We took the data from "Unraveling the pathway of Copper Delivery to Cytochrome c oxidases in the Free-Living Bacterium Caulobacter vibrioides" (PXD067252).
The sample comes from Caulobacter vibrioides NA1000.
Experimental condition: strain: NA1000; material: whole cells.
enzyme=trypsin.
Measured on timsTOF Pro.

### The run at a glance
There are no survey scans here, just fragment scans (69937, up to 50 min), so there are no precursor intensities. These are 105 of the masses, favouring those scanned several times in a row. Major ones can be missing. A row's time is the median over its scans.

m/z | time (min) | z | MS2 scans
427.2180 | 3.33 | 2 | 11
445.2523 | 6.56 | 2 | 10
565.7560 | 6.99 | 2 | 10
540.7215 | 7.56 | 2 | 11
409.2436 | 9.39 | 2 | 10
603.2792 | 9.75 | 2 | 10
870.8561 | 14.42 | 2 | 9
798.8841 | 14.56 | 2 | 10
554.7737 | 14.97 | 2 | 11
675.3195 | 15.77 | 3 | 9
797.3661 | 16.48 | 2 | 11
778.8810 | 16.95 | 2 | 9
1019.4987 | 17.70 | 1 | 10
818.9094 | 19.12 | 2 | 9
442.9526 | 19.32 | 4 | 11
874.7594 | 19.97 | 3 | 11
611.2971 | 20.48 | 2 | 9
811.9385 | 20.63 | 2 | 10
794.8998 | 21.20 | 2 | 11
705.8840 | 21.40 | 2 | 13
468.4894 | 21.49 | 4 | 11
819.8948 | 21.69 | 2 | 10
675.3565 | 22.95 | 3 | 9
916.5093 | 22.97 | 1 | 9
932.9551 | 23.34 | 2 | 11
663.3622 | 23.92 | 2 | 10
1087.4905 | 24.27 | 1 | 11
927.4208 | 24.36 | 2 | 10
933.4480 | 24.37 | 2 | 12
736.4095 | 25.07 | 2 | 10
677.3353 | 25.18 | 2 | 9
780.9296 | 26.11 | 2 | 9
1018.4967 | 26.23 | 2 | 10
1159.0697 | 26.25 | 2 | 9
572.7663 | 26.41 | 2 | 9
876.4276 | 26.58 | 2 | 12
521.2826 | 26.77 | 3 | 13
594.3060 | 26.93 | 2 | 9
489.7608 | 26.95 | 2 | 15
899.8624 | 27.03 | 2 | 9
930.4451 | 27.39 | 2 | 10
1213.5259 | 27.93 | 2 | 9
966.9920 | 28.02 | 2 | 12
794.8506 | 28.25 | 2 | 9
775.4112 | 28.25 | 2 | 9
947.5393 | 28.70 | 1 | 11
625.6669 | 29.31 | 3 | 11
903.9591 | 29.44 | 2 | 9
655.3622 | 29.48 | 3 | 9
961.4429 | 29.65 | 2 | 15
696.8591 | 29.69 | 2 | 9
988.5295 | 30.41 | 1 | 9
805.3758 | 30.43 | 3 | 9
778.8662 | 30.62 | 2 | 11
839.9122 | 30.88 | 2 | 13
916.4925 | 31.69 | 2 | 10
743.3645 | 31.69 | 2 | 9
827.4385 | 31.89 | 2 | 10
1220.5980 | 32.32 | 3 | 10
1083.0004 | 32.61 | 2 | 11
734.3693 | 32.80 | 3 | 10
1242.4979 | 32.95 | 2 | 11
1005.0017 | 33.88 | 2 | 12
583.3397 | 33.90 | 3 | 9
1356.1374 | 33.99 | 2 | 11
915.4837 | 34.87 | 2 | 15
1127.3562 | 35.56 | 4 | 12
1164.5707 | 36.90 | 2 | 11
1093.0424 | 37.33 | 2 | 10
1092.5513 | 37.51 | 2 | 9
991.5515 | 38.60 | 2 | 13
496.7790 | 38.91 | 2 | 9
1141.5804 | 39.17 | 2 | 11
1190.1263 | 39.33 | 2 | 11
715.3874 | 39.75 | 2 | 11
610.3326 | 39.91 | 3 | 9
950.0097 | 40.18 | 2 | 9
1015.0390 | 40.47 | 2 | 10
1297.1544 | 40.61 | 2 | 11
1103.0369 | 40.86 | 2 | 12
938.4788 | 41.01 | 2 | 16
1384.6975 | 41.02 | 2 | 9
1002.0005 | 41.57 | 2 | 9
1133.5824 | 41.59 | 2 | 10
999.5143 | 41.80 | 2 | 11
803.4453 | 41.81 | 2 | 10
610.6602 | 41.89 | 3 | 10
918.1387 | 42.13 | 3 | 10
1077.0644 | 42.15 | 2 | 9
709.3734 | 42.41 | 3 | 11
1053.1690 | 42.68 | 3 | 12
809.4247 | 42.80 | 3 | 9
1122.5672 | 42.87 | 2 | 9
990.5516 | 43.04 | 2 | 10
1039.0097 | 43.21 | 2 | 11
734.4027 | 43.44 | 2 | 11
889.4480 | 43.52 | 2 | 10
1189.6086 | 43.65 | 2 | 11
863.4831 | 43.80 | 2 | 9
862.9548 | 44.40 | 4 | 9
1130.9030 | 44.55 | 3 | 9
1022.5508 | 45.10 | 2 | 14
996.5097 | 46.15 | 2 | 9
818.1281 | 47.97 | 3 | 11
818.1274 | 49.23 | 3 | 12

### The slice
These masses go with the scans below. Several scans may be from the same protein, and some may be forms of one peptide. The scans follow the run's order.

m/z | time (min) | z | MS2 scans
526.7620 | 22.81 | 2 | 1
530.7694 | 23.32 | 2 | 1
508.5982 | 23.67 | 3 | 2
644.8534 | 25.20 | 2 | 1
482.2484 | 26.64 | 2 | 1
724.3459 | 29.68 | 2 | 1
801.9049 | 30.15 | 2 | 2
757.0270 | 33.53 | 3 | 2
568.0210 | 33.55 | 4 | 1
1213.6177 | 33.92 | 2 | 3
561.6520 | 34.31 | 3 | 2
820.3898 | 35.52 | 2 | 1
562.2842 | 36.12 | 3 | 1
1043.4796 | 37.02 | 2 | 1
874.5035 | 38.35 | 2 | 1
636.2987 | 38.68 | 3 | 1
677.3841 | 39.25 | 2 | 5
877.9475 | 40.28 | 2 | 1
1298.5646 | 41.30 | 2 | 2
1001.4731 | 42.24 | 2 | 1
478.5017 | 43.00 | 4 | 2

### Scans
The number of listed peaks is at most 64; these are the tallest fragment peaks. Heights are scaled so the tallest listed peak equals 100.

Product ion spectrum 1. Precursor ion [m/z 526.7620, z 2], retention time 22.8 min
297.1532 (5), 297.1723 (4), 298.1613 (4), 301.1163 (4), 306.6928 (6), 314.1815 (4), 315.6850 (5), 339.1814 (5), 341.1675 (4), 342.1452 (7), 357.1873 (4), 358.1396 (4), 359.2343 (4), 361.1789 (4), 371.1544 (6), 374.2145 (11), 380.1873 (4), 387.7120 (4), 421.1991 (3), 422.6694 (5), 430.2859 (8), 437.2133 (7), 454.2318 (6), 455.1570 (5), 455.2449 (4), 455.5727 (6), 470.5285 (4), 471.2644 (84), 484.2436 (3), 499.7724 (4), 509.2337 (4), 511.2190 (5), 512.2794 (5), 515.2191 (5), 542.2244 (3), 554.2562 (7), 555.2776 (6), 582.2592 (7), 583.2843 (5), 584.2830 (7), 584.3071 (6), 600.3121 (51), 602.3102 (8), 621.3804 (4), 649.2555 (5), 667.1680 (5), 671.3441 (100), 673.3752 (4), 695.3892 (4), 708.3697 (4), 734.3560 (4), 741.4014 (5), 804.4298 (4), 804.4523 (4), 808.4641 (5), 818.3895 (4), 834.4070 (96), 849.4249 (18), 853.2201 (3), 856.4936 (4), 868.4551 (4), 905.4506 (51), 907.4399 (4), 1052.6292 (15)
Putative peptide: FAYAEPQAR, 99%
Protein: Acyl-CoA dehydrogenase, short-chain specific (CCNA_01369, A0A0H3C7X5)
Peak labels:
mz,ion
297.1532,internal PQA
357.1873,y3-NH3
374.2145,y3
454.2318,y4-NH3
471.2644,y4
582.2592,b5
583.2843,y5-NH3
600.3121,y5
671.3441,y6
834.4070,y7
905.4506,y8

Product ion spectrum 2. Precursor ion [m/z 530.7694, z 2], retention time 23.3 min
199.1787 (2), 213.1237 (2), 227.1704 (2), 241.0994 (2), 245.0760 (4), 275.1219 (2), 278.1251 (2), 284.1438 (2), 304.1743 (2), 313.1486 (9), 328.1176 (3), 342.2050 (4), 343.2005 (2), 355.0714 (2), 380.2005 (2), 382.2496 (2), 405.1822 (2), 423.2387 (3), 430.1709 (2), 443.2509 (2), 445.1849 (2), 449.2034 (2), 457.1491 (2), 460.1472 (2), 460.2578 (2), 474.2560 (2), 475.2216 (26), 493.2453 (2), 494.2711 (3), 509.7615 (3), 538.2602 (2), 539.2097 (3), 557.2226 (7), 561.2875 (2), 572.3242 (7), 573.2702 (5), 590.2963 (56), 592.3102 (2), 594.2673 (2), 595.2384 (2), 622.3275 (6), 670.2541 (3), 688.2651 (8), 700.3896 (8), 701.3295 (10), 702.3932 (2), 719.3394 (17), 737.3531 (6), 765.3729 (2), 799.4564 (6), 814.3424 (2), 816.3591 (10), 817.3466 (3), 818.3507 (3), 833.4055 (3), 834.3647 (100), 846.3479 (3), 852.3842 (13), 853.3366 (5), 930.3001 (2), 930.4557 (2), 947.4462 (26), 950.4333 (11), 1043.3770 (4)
Putative peptide: LIDEPNTMK, 99%
Protein: Esterase lipase family protein FzeB (fzeB, A0A0H3CDE1)
Peak labels:
mz,ion
199.1787,a2
245.0760,internal DE
313.1486,internal PNT
342.2050,b3
493.2453,y4
573.2702,y5-NH3
590.2963,y5
701.3295,y6-H2O
719.3394,y6
765.3729,b7-H2O
816.3591,y7-H2O
817.3466,y7-NH3
818.3507,y7-NH3 M+1
834.3647,y7
947.4462,y8

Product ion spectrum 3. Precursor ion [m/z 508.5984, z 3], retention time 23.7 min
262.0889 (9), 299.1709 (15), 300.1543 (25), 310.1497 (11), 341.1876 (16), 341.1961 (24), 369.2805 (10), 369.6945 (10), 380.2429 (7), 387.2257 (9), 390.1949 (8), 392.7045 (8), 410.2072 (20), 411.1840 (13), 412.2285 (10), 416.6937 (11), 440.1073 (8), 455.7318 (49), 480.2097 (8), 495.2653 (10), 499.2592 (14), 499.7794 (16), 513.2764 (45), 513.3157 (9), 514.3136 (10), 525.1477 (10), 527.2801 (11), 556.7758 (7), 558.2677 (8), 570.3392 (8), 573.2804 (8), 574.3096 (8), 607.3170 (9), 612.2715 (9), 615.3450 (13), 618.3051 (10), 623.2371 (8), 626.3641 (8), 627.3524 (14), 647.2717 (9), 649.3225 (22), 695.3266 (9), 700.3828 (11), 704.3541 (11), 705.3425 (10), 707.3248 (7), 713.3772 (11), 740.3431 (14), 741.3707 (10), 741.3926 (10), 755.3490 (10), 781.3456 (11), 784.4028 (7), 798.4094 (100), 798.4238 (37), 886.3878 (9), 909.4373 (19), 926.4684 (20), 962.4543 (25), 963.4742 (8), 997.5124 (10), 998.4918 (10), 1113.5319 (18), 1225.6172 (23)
Putative peptide: VQALDAQGDLTAHGK, 99%
Protein: ATP-dependent helicase hrpB (CCNA_01243, A0A0H3C8Z1)
Peak labels:
mz,ion
299.1709,b3
300.1543,internal ALD
310.1497,internal TAH
341.1961,y3
412.2285,y4
495.2653,y5-H2O
499.2592,y10²⁺
513.2764,y5
527.2801,b5
556.7758,y11²⁺
626.3641,y6
704.3541,y14-NH3²⁺
741.3926,y7
798.4094,y8
909.4373,y9-NH3
926.4684,y9
997.5124,y10
1225.6172,y12

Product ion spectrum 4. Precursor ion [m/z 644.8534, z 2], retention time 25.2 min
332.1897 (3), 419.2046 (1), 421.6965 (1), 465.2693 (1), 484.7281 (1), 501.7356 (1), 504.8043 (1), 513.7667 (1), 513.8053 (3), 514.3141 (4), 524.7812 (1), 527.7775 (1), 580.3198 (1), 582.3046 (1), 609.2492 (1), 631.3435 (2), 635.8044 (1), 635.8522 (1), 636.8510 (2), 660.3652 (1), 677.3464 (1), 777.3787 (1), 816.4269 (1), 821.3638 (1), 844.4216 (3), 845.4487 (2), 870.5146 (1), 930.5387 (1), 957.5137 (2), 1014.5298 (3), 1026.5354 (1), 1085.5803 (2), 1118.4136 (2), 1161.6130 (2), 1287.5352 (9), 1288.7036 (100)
Putative peptide: FDRPITGGLGAGK, 90%
Protein: TonB-dependent receptor (CCNA_01021, A0A0H3C6A4)
Peak labels:
mz,ion
332.1897,y4
419.2046,b3
504.8043,y11-H2O²⁺
513.8053,y11²⁺
635.8522,parent-H2O²⁺
660.3652,y8
844.4216,b8
870.5146,y10
957.5137,b9
1014.5298,b10
1085.5803,b11
1288.7036,parent

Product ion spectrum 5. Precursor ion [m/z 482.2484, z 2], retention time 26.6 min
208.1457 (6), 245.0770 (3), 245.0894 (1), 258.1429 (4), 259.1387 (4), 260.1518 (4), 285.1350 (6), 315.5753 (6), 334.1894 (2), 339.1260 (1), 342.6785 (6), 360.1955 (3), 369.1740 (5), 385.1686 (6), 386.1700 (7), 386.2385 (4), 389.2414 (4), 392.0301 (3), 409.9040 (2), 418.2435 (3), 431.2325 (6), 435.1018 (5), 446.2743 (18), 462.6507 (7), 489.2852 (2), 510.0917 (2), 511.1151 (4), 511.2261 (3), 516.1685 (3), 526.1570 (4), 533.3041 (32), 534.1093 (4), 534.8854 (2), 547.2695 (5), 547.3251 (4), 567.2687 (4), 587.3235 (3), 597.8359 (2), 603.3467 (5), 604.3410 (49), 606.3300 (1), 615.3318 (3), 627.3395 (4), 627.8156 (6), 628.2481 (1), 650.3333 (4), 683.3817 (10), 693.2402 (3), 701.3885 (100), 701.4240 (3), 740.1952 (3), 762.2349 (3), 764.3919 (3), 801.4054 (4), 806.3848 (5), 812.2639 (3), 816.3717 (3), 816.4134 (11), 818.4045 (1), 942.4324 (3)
Putative peptide: FDPASGITR, 99%
Protein: ATP-dependent helicase hrpB (CCNA_01243, A0A0H3C8Z1)
Peak labels:
mz,ion
245.0894,b2-H2O
258.1429,internal SGI
259.1387,y2-NH3
446.2743,y4
533.3041,y5
587.3235,y6-NH3
604.3410,y6
683.3817,y7-H2O
701.3885,y7
816.4134,y8

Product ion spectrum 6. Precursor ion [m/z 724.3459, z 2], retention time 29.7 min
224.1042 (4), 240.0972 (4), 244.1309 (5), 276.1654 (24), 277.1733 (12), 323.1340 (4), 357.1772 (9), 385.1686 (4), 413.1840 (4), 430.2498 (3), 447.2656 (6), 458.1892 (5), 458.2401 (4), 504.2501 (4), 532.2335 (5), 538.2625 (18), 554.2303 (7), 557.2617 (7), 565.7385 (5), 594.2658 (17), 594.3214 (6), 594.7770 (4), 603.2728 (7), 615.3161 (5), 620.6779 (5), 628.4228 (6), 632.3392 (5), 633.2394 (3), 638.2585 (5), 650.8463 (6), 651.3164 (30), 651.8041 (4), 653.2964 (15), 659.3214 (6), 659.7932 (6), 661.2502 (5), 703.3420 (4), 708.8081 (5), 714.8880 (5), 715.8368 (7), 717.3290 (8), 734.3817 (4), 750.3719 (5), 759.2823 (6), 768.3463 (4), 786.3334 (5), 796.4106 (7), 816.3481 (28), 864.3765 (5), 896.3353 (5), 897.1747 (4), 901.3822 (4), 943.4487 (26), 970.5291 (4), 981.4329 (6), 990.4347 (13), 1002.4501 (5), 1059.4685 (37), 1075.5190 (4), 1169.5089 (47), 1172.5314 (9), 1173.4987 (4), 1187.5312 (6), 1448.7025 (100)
Putative peptide: FLQDKYDFDTR, 99%
Protein: Acyl-CoA dehydrogenase, short-chain specific (CCNA_01369, A0A0H3C7X5)
Peak labels:
mz,ion
276.1654,y2
357.1772,internal LQD
504.2501,b4
538.2625,y4
594.2658,y9²⁺
615.3161,b5-NH3
632.3392,b5
653.2964,y5
715.8368,parent-NH3²⁺
816.3481,y6
1059.4685,y8
1169.5089,y9-H2O
1172.5314,b9
1187.5312,y9

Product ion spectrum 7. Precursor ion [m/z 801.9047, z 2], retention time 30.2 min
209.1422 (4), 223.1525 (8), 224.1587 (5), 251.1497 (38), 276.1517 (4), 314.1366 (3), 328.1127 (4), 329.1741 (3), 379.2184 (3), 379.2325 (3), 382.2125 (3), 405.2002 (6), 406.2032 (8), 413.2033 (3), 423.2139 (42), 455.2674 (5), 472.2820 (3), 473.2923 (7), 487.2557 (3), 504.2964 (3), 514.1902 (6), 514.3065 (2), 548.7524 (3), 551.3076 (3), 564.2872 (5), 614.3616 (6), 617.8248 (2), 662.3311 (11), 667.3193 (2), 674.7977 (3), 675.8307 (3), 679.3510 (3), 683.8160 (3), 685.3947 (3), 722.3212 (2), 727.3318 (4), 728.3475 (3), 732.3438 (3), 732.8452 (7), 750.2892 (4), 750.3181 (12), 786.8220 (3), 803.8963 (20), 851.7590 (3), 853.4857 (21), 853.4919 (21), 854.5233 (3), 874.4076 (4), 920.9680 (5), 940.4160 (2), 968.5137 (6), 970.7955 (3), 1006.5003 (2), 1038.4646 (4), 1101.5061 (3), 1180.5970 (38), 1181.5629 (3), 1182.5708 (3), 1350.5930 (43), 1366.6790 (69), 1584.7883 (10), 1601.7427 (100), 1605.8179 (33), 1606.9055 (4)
Putative peptide: HVWPDDPAAAAPVTR, 99%
Protein: ATP-dependent helicase hrpB (CCNA_01243, A0A0H3C8Z1)
Peak labels:
mz,ion
209.1422,a2
328.1127,internal PDD
405.2002,b3-H2O
423.2139,b3
455.2674,y4-NH3
472.2820,y4
514.1902,internal WPDD
614.3616,y6
685.3947,y7
722.3212,a6
750.3181,b6
853.4919,y9
968.5137,y10
1180.5970,y12
1366.6790,y13

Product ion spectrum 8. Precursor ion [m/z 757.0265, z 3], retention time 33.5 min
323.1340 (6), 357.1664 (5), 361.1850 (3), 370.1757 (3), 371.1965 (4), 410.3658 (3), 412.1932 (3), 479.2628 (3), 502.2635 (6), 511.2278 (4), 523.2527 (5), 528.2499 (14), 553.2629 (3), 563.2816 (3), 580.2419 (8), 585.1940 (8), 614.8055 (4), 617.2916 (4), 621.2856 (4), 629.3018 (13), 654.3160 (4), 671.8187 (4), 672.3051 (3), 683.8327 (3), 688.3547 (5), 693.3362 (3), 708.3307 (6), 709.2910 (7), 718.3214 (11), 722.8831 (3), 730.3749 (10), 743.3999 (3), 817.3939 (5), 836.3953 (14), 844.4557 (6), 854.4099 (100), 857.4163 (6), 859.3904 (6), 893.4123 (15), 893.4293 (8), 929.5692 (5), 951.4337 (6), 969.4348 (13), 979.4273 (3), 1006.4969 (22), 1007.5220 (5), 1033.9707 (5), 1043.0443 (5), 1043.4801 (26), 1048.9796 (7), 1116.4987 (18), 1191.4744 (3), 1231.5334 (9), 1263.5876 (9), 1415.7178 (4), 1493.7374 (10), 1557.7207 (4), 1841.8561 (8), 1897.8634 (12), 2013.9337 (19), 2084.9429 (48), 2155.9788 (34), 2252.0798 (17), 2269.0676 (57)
Putative peptide: LAADGGAHAEIFFDPQTHTDR, 99%
Protein: Adenine deaminase (CCNA_03284, B8H3Z4)
Peak labels:
mz,ion
370.1757,y6-H2O²⁺
371.1965,b4
511.2278,y4-NH3
523.2527,internal IFFD
528.2499,y4
629.3018,y5
693.3362,b8
708.3307,b14²⁺
836.3953,y7-H2O
854.4099,y7
857.4163,y14²⁺
893.4123,b10
951.4337,y8-H2O
969.4348,y8
1006.4969,b11
1033.9707,y19-H2O²⁺
1116.4987,y9
1263.5876,y10
1841.8561,y16
2013.9337,y18
2084.9429,y19
2155.9788,y20
2269.0676,parent

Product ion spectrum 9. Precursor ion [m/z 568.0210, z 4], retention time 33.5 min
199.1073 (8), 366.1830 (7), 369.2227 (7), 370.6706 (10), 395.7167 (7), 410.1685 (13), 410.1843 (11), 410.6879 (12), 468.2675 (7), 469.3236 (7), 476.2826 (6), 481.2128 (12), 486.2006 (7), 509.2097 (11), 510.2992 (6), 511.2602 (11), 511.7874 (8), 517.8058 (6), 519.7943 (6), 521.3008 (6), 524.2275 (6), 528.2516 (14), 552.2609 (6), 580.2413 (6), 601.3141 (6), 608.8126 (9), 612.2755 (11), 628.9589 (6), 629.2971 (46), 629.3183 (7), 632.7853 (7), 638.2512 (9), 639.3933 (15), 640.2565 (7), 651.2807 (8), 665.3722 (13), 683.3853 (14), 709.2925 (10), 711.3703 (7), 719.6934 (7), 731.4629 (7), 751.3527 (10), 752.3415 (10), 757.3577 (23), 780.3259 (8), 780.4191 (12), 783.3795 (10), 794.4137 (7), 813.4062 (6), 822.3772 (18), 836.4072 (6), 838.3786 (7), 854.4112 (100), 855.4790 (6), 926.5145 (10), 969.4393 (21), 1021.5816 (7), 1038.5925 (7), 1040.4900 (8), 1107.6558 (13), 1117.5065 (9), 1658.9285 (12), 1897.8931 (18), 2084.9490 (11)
Same neutral mass as scan 8, in a different charge state and at about the same time. The peaks in common include scan 8's y4, y5, y7, y8 and y19.
Putative peptide: LAADGGAHAEIFFDPQTHTDR, 90%
Protein: Adenine deaminase (CCNA_03284, B8H3Z4)
Peak labels:
mz,ion
370.6706,y6-NH3²⁺
410.1685,internal FFD
528.2516,y4
612.2755,y5-NH3
629.2971,y5
757.3577,y6
836.4072,y7-H2O
854.4112,y7
969.4393,y8
2084.9490,y19

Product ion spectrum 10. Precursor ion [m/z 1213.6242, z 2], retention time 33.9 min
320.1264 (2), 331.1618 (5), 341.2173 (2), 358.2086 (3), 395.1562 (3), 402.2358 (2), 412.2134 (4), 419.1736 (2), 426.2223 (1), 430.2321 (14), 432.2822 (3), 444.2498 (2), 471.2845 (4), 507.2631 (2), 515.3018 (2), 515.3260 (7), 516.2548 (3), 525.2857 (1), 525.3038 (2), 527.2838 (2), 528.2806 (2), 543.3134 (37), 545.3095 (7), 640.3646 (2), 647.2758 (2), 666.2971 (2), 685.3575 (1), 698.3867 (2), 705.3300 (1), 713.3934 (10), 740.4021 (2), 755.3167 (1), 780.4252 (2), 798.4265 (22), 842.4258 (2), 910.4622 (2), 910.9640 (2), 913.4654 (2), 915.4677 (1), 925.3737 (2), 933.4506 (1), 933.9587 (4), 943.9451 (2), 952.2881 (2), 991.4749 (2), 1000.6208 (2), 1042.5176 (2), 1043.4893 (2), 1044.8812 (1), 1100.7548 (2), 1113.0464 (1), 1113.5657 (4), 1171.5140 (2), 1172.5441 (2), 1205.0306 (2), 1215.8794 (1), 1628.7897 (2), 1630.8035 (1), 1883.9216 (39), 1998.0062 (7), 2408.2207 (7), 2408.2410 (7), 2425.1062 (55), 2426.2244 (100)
Putative peptide: unassigned

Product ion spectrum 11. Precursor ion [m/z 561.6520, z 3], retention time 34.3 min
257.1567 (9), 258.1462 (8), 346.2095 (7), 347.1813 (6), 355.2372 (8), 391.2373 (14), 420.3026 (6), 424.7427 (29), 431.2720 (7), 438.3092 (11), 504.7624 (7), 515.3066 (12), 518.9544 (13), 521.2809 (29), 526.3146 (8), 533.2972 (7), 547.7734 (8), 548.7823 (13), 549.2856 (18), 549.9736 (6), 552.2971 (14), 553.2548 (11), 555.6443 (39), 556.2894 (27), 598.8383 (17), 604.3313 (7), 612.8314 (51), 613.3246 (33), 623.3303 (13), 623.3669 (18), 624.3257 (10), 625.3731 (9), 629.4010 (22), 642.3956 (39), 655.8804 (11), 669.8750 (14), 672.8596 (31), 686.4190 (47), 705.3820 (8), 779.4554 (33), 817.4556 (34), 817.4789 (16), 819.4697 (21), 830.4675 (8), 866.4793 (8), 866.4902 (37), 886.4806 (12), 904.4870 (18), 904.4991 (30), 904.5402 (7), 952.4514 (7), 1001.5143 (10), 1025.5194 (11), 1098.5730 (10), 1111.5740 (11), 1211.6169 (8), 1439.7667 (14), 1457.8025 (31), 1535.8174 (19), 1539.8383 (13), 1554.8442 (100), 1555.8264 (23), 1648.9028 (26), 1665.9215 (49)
Putative peptide: KPLVFGHSMGGLIAQK, 99%
Protein: Esterase lipase family protein FzeB (fzeB, A0A0H3CDE1)
Peak labels:
mz,ion
258.1462,y2-NH3
346.2095,y3
355.2372,internal GLIA
420.3026,b4-H2O
424.7427,b8-H2O²⁺
438.3092,b4
518.9544,y15³⁺
521.2809,y10²⁺
547.7734,b11-NH3²⁺
555.6443,parent-H2O³⁺
556.2894,b11²⁺
612.8314,b12²⁺
623.3303,y12²⁺
625.3731,b6-NH3
629.4010,y6
642.3956,b6
672.8596,y13²⁺
686.4190,y7
779.4554,b7
817.4556,y8
866.4902,b8
886.4806,y9-H2O
904.4870,y9
1098.5730,y11
1111.5740,b11
1439.7667,y14-H2O
1457.8025,y14
1554.8442,y15

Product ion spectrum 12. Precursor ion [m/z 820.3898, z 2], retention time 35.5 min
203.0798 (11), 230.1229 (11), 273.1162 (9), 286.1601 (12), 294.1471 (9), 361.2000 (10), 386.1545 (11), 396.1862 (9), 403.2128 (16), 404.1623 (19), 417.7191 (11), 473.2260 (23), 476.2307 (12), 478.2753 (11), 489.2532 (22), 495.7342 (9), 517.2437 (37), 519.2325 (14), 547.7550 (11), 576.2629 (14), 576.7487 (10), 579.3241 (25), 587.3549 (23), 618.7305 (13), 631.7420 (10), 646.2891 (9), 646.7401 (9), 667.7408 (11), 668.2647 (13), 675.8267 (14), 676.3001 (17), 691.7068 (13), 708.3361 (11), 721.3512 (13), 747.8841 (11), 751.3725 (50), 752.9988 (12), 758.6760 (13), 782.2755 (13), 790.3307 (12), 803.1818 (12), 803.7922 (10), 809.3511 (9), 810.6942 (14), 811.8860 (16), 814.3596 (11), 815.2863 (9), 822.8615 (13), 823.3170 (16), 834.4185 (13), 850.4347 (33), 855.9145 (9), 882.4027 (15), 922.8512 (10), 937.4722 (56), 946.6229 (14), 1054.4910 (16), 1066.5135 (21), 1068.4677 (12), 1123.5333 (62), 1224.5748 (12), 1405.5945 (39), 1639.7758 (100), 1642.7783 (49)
Putative peptide: MASNLGESVGDTVGFR, 99%
Protein: ATP-dependent helicase hrpB (CCNA_01243, A0A0H3C8Z1)
Peak labels:
mz,ion
273.1162,internal ASN
361.2000,y3-H2O
404.1623,b4
478.2753,y4
517.2437,b5
579.3241,y5
675.8267,y13²⁺
751.3725,y7
790.3307,b8
850.4347,y8
937.4722,y9
1066.5135,y10
1123.5333,y11
1639.7758,parent

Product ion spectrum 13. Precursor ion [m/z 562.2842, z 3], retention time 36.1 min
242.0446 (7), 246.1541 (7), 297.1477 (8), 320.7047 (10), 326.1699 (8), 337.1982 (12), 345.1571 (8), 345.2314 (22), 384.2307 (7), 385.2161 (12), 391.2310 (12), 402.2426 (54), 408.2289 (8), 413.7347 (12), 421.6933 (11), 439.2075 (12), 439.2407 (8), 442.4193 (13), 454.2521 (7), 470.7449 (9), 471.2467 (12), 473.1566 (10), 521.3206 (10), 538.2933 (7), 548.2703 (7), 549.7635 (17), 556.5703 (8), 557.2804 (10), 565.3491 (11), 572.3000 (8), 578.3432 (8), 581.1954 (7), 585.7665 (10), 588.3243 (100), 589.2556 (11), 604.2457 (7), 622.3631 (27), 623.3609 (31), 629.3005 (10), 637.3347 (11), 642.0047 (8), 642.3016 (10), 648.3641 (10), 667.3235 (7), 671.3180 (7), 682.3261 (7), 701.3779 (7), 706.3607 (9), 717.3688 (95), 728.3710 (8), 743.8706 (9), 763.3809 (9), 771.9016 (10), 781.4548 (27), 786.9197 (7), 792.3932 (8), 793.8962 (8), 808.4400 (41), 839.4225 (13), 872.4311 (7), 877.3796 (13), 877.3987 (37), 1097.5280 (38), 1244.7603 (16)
Putative peptide: TPRPLGWC(cam)EWGVAR, 99%
Protein: S-adenosylmethionine-dependent methyltransferase (CCNA_03595, A0A0H3CFD5)
Peak labels:
mz,ion
246.1541,y2
337.1982,b3-H2O
345.2314,y3
385.2161,y4-NH3
402.2426,y4
439.2075,y7²⁺
521.3206,internal PRPLG
565.3491,b5
588.3243,y5
622.3631,b6
642.3016,b10²⁺
717.3688,y6
743.8706,y12²⁺
792.3932,y13²⁺
808.4400,b7
877.3987,y7
1097.5280,b9

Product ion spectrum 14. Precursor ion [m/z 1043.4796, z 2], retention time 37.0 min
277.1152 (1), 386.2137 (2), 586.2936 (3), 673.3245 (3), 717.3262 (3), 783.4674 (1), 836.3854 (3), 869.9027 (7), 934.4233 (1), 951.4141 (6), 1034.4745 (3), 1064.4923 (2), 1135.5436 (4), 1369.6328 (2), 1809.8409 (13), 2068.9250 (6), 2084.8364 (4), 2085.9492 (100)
Putative peptide: FEAPTGNSFAIDYSAEGGPR, 99%
Protein: ATP-dependent helicase hrpB (CCNA_01243, A0A0H3C8Z1)
Peak labels:
mz,ion
277.1152,b2
386.2137,y4
586.2936,y6
673.3245,y7
717.3262,b7
836.3854,y8
869.9027,y17²⁺
951.4141,b9
1034.4745,parent-H2O²⁺
1064.4923,y10
1135.5436,b11
1369.6328,y13
1809.8409,y18
2085.9492,parent

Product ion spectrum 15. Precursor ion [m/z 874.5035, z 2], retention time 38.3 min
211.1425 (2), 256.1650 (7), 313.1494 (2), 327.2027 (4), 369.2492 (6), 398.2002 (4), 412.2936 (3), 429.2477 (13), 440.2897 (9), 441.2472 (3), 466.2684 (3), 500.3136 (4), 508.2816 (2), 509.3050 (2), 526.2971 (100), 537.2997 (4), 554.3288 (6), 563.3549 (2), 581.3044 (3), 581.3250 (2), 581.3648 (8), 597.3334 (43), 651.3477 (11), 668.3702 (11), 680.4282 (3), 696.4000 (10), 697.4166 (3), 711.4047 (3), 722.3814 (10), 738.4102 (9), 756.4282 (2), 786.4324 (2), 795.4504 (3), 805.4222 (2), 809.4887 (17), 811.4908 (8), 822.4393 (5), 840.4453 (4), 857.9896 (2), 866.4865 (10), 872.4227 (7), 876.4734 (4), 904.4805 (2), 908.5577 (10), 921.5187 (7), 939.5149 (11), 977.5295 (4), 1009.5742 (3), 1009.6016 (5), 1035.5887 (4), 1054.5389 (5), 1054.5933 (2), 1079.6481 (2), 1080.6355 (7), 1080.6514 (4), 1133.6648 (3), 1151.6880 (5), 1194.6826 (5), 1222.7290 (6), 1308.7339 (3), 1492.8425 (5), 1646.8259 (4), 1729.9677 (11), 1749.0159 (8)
Putative peptide: AALLANNATVLVAPPGAGK, 99%
Protein: ATP-dependent helicase hrpB (CCNA_01243, A0A0H3C8Z1)
Peak labels:
mz,ion
256.1650,b3
369.2492,b4
412.2936,a5
429.2477,y5
440.2897,b5
526.2971,y6
537.2997,b6-NH3
554.3288,b6
597.3334,y7
651.3477,b7-NH3
668.3702,b7
696.4000,y8
722.3814,b8-NH3
738.4102,y16-NH3²⁺
809.4887,y9
822.4393,b9-H2O
840.4453,b9
908.5577,y10
921.5187,b10-H2O
939.5149,b10
1009.6016,y11
1035.5887,b11-NH3
1080.6355,y12
1133.6648,b12-H2O
1151.6880,b12
1194.6826,y13
1222.7290,b13
1308.7339,y14
1492.8425,y16

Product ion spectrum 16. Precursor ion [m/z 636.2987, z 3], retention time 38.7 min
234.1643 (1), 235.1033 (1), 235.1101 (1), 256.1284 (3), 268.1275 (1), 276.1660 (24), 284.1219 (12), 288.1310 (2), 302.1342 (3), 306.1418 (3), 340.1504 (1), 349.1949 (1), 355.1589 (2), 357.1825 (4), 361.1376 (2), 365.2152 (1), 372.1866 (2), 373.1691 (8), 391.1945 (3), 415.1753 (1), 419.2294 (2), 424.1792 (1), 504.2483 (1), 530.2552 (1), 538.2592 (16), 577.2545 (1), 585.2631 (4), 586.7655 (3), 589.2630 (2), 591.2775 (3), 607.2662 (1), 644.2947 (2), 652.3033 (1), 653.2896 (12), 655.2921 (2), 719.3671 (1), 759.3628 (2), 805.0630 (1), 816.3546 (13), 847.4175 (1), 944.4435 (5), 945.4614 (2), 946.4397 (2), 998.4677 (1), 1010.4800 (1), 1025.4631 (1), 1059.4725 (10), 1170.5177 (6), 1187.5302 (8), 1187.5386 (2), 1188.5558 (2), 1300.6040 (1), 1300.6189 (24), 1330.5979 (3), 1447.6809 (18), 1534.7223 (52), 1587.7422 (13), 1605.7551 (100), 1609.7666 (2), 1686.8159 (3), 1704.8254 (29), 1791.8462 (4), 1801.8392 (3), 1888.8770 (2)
Relative to scan 6, the neutral mass is about 459.20 Da heavier. Recurring here: scan 6's y2, y4, y5, y6, y8 and y9.
Putative peptide: DSVASFLQDKYDFDTR, 99%
Protein: Acyl-CoA dehydrogenase, short-chain specific (CCNA_01369, A0A0H3C7X5)
Peak labels:
mz,ion
276.1660,y2
284.1219,b3-H2O
302.1342,b3
306.1418,internal ASF
355.1589,b4-H2O
372.1866,internal QDK
373.1691,b4
391.1945,y3
419.2294,internal ASFL
504.2483,internal FLQD
538.2592,y4
585.2631,y9-H2O²⁺
589.2630,b6-H2O
607.2662,b6
653.2896,y5
759.3628,y12-NH3²⁺
816.3546,y6
944.4435,y7
1059.4725,y8
1170.5177,y9-NH3
1187.5302,y9
1300.6189,y10
1447.6809,y11
1534.7223,y12
1587.7422,y13-H2O
1605.7551,y13
1686.8159,y14-H2O
1704.8254,y14
1791.8462,y15

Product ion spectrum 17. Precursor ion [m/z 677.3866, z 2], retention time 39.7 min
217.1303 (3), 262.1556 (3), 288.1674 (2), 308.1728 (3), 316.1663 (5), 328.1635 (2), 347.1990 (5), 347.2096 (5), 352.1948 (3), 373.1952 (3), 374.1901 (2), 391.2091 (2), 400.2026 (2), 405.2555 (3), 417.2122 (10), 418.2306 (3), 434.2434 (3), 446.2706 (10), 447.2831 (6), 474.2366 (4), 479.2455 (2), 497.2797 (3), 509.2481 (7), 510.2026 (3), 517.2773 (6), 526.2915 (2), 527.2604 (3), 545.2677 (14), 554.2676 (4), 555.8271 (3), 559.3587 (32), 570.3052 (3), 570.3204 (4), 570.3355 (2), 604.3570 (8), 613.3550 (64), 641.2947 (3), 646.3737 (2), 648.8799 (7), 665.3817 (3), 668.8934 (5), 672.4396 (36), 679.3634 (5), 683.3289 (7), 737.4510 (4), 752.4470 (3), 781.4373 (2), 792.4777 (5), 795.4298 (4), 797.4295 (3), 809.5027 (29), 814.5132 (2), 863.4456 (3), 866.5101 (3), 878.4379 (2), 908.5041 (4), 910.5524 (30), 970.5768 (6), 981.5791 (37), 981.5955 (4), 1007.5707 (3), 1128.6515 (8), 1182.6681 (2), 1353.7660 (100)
Putative peptide: GAPFATHLIVTAR, 99%
Protein: Acyl-CoA dehydrogenase, short-chain specific (CCNA_01369, A0A0H3C7X5)
Peak labels:
mz,ion
316.1663,internal APF
347.1990,y3
405.2555,y7²⁺
417.2122,internal PFAT
446.2706,y4
517.2773,a6
527.2604,b6-H2O
545.2677,b6
555.8271,y10-H2O²⁺
559.3587,y5
604.3570,y11-H2O²⁺
613.3550,y11²⁺
648.8799,y12²⁺
672.4396,y6
792.4777,y7-NH3
795.4298,b8
809.5027,y7
908.5041,b9
910.5524,y8
981.5791,y9
1007.5707,b10
1128.6515,y10
1353.7660,parent

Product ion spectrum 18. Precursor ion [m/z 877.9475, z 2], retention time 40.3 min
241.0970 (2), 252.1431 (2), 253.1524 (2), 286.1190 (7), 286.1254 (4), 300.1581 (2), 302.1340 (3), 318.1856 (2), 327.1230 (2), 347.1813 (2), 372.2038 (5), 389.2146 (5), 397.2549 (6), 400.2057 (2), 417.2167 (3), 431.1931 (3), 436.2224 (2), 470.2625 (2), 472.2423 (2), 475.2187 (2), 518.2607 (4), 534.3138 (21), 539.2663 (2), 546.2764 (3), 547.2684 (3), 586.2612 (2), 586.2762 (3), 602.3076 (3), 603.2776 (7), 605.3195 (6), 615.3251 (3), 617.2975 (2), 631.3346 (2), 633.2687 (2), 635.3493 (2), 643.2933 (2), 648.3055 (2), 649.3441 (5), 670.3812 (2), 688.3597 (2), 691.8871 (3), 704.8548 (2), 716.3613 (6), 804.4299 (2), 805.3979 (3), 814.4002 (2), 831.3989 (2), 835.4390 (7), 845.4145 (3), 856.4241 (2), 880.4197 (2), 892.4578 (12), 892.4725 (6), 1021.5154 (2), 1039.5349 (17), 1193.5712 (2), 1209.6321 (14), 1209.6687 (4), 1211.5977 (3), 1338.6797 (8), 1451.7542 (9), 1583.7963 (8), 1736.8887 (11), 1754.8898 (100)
Putative peptide: ATMIEGLFGSVDHHLK, 99%
Protein: Acyl-CoA dehydrogenase, short-chain specific (CCNA_01369, A0A0H3C7X5)
Peak labels:
mz,ion
286.1190,b3-H2O
302.1340,internal SVD
397.2549,y3
417.2167,b4
431.1931,internal MIEG
475.2187,internal TMIE
534.3138,y4
603.2776,b6
605.3195,y11²⁺
631.3346,y5-H2O
649.3441,y5
716.3613,b7
835.4390,y7
845.4145,b8-H2O
892.4578,y8
1021.5154,y9-H2O
1039.5349,y9
1209.6321,y11
1338.6797,y12
1451.7542,y13
1754.8898,parent

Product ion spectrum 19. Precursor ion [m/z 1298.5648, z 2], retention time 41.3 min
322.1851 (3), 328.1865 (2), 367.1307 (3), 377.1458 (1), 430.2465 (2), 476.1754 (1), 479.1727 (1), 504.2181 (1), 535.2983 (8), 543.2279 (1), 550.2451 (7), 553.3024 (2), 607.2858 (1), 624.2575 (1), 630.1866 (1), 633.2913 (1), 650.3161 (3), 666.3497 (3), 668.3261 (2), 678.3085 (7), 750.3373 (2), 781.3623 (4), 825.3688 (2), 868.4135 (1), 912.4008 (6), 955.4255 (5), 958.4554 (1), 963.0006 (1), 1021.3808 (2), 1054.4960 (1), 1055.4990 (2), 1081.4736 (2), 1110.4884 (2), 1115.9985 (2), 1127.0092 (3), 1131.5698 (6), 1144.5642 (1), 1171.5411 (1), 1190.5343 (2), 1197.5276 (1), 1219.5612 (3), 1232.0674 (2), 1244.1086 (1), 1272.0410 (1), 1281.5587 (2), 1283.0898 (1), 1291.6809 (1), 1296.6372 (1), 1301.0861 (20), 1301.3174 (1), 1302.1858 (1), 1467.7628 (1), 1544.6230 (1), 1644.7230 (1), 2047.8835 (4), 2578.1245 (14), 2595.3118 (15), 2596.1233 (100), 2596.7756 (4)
Putative peptide: DSYAIGAFSSEGNNEVSSDMNVFR, 98%
Protein: TonB-dependent receptor (CCNA_01021, A0A0H3C6A4)
Peak labels:
mz,ion
322.1851,y2
535.2983,y4
550.2451,b5
650.3161,a7
666.3497,y5
678.3085,b7
781.3623,y6
825.3688,b8
868.4135,y7
912.4008,b9
955.4255,y8
1054.4960,y9
1110.4884,b11-H2O
1115.9985,y21²⁺
1197.5276,y22²⁺
1232.0674,y23-H2O²⁺
1281.5587,b13-H2O
2596.1233,parent

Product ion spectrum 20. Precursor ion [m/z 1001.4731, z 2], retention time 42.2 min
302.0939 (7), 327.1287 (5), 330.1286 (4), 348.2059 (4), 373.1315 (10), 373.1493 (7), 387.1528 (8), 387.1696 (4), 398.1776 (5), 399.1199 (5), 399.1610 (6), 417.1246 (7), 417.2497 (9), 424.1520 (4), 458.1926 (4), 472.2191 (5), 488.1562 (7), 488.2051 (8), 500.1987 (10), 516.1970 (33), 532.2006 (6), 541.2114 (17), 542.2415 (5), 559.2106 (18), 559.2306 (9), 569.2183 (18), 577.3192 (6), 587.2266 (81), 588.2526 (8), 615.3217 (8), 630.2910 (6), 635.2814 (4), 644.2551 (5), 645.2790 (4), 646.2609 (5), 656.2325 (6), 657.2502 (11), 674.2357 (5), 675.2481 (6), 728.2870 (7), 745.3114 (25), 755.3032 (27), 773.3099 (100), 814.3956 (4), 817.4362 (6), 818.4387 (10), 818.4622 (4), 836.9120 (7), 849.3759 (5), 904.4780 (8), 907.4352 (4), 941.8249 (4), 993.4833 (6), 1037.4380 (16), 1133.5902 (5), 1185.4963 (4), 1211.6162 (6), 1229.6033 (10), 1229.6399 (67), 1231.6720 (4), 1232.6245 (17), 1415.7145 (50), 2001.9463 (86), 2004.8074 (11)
Putative peptide: DVDGEAWPDLSESALIER, 90%
Protein: ATP-dependent helicase hrpB (CCNA_01243, A0A0H3C8Z1)
Peak labels:
mz,ion
330.1286,b3
387.1528,b4
417.2497,y3
516.1970,b5
542.2415,internal PDLSE
569.2183,b6-H2O
587.2266,b6
615.3217,y11²⁺
745.3114,a7
755.3032,b7-H2O
773.3099,b7
817.4362,y7
836.9120,y15²⁺
904.4780,y8
1185.4963,b11
1211.6162,y11-H2O
1229.6399,y11
1415.7145,y12
2001.9463,parent

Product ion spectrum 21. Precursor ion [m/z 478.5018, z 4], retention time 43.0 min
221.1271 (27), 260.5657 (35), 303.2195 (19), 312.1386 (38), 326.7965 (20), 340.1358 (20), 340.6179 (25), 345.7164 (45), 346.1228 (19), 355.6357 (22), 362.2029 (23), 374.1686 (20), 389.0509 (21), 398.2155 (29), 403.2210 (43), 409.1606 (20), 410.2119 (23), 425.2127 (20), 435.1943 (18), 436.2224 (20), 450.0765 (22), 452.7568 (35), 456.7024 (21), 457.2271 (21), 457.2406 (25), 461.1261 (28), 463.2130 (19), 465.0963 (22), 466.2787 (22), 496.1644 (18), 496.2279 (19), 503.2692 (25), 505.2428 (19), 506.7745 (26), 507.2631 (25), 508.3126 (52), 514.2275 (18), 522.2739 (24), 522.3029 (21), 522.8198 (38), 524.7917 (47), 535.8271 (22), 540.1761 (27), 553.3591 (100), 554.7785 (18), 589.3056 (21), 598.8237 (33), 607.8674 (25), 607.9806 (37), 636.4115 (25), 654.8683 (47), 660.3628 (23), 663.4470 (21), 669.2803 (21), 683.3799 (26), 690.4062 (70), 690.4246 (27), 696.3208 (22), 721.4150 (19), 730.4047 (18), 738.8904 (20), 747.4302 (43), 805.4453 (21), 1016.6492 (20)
Relative to scan 18, this peptide measures about 156.10 Da heavier. Moved by the same mass, divided by the ion's charge: that scan's y3 to 553.3591 (y4 here), y4 to 690.4246 (y5 here), y5 to 805.4453 (y6 here), y11²⁺ to 683.3799 (y12²⁺ here).
Putative peptide: ATMIEGLFGSVDHHLKR, 99%
Protein: Acyl-CoA dehydrogenase, short-chain specific (CCNA_01369, A0A0H3C7X5)
Peak labels:
mz,ion
303.2195,y2
345.7164,y5²⁺
403.2210,y6²⁺
452.7568,y7²⁺
524.7917,y9²⁺
553.3591,y4
589.3056,y10-H2O²⁺
654.8683,y11²⁺
683.3799,y12²⁺
690.4246,y5
738.8904,y13-H2O²⁺
805.4453,y6

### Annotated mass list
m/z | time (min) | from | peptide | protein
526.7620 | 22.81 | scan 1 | FAYAEPQAR | Acyl-CoA dehydrogenase, short-chain specific (A0A0H3C7X5)
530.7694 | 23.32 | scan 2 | LIDEPNTMK | fzeB
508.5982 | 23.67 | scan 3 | VQALDAQGDLTAHGK | ATP-dependent helicase hrpB (A0A0H3C8Z1)
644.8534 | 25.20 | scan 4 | FDRPITGGLGAGK | TonB-dependent receptor (A0A0H3C6A4)
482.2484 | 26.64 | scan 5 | FDPASGITR | ATP-dependent helicase hrpB (A0A0H3C8Z1)
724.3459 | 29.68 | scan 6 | FLQDKYDFDTR | Acyl-CoA dehydrogenase, short-chain specific (A0A0H3C7X5)
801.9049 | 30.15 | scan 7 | HVWPDDPAAAAPVTR | ATP-dependent helicase hrpB (A0A0H3C8Z1)
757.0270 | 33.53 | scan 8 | LAADGGAHAEIFFDPQTHTDR | CCNA_03284
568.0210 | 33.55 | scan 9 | LAADGGAHAEIFFDPQTHTDR | CCNA_03284
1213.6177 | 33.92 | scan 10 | unknown | -
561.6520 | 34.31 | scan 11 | KPLVFGHSMGGLIAQK | fzeB
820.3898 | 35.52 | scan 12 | MASNLGESVGDTVGFR | ATP-dependent helicase hrpB (A0A0H3C8Z1)
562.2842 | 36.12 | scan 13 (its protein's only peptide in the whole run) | TPRPLGWC(cam)EWGVAR | S-adenosylmethionine-dependent methyltransferase (A0A0H3CFD5) (rests on one peptide)
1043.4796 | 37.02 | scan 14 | FEAPTGNSFAIDYSAEGGPR | ATP-dependent helicase hrpB (A0A0H3C8Z1)
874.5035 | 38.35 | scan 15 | AALLANNATVLVAPPGAGK | ATP-dependent helicase hrpB (A0A0H3C8Z1)
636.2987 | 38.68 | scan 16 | DSVASFLQDKYDFDTR | Acyl-CoA dehydrogenase, short-chain specific (A0A0H3C7X5)
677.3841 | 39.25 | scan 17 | GAPFATHLIVTAR | Acyl-CoA dehydrogenase, short-chain specific (A0A0H3C7X5)
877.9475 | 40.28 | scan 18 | ATMIEGLFGSVDHHLK | Acyl-CoA dehydrogenase, short-chain specific (A0A0H3C7X5)
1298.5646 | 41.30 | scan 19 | DSYAIGAFSSEGNNEVSSDMNVFR | TonB-dependent receptor (A0A0H3C6A4)
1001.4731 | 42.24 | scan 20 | DVDGEAWPDLSESALIER | ATP-dependent helicase hrpB (A0A0H3C8Z1)
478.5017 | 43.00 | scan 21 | ATMIEGLFGSVDHHLKR | Acyl-CoA dehydrogenase, short-chain specific (A0A0H3C7X5)

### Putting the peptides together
- Scans 1, 6, 16, 17, 18 and 21: 6 peptides of Acyl-CoA dehydrogenase, short-chain specific (CCNA_01369, A0A0H3C7X5). These scans cover residues 14-29, 123-131, 159-171 and 353-369 of its 379 residues.
- Scans 2 and 11: 2 peptides of Esterase lipase family protein FzeB (fzeB, A0A0H3CDE1). These scans cover residues 77-92 and 237-245 of its 438 residues.
- Scans 3, 5, 7, 12, 14, 15 and 20: 7 peptides of ATP-dependent helicase hrpB (CCNA_01243, A0A0H3C8Z1). These scans cover residues 23-41, 77-92, 308-316, 406-420, 656-673, 720-739 and 803-817 of its 823 residues.
- Scans 4 and 19: 2 peptides of TonB-dependent receptor (CCNA_01021, A0A0H3C6A4). These scans cover residues 478-490 and 500-523 of its 1037 residues.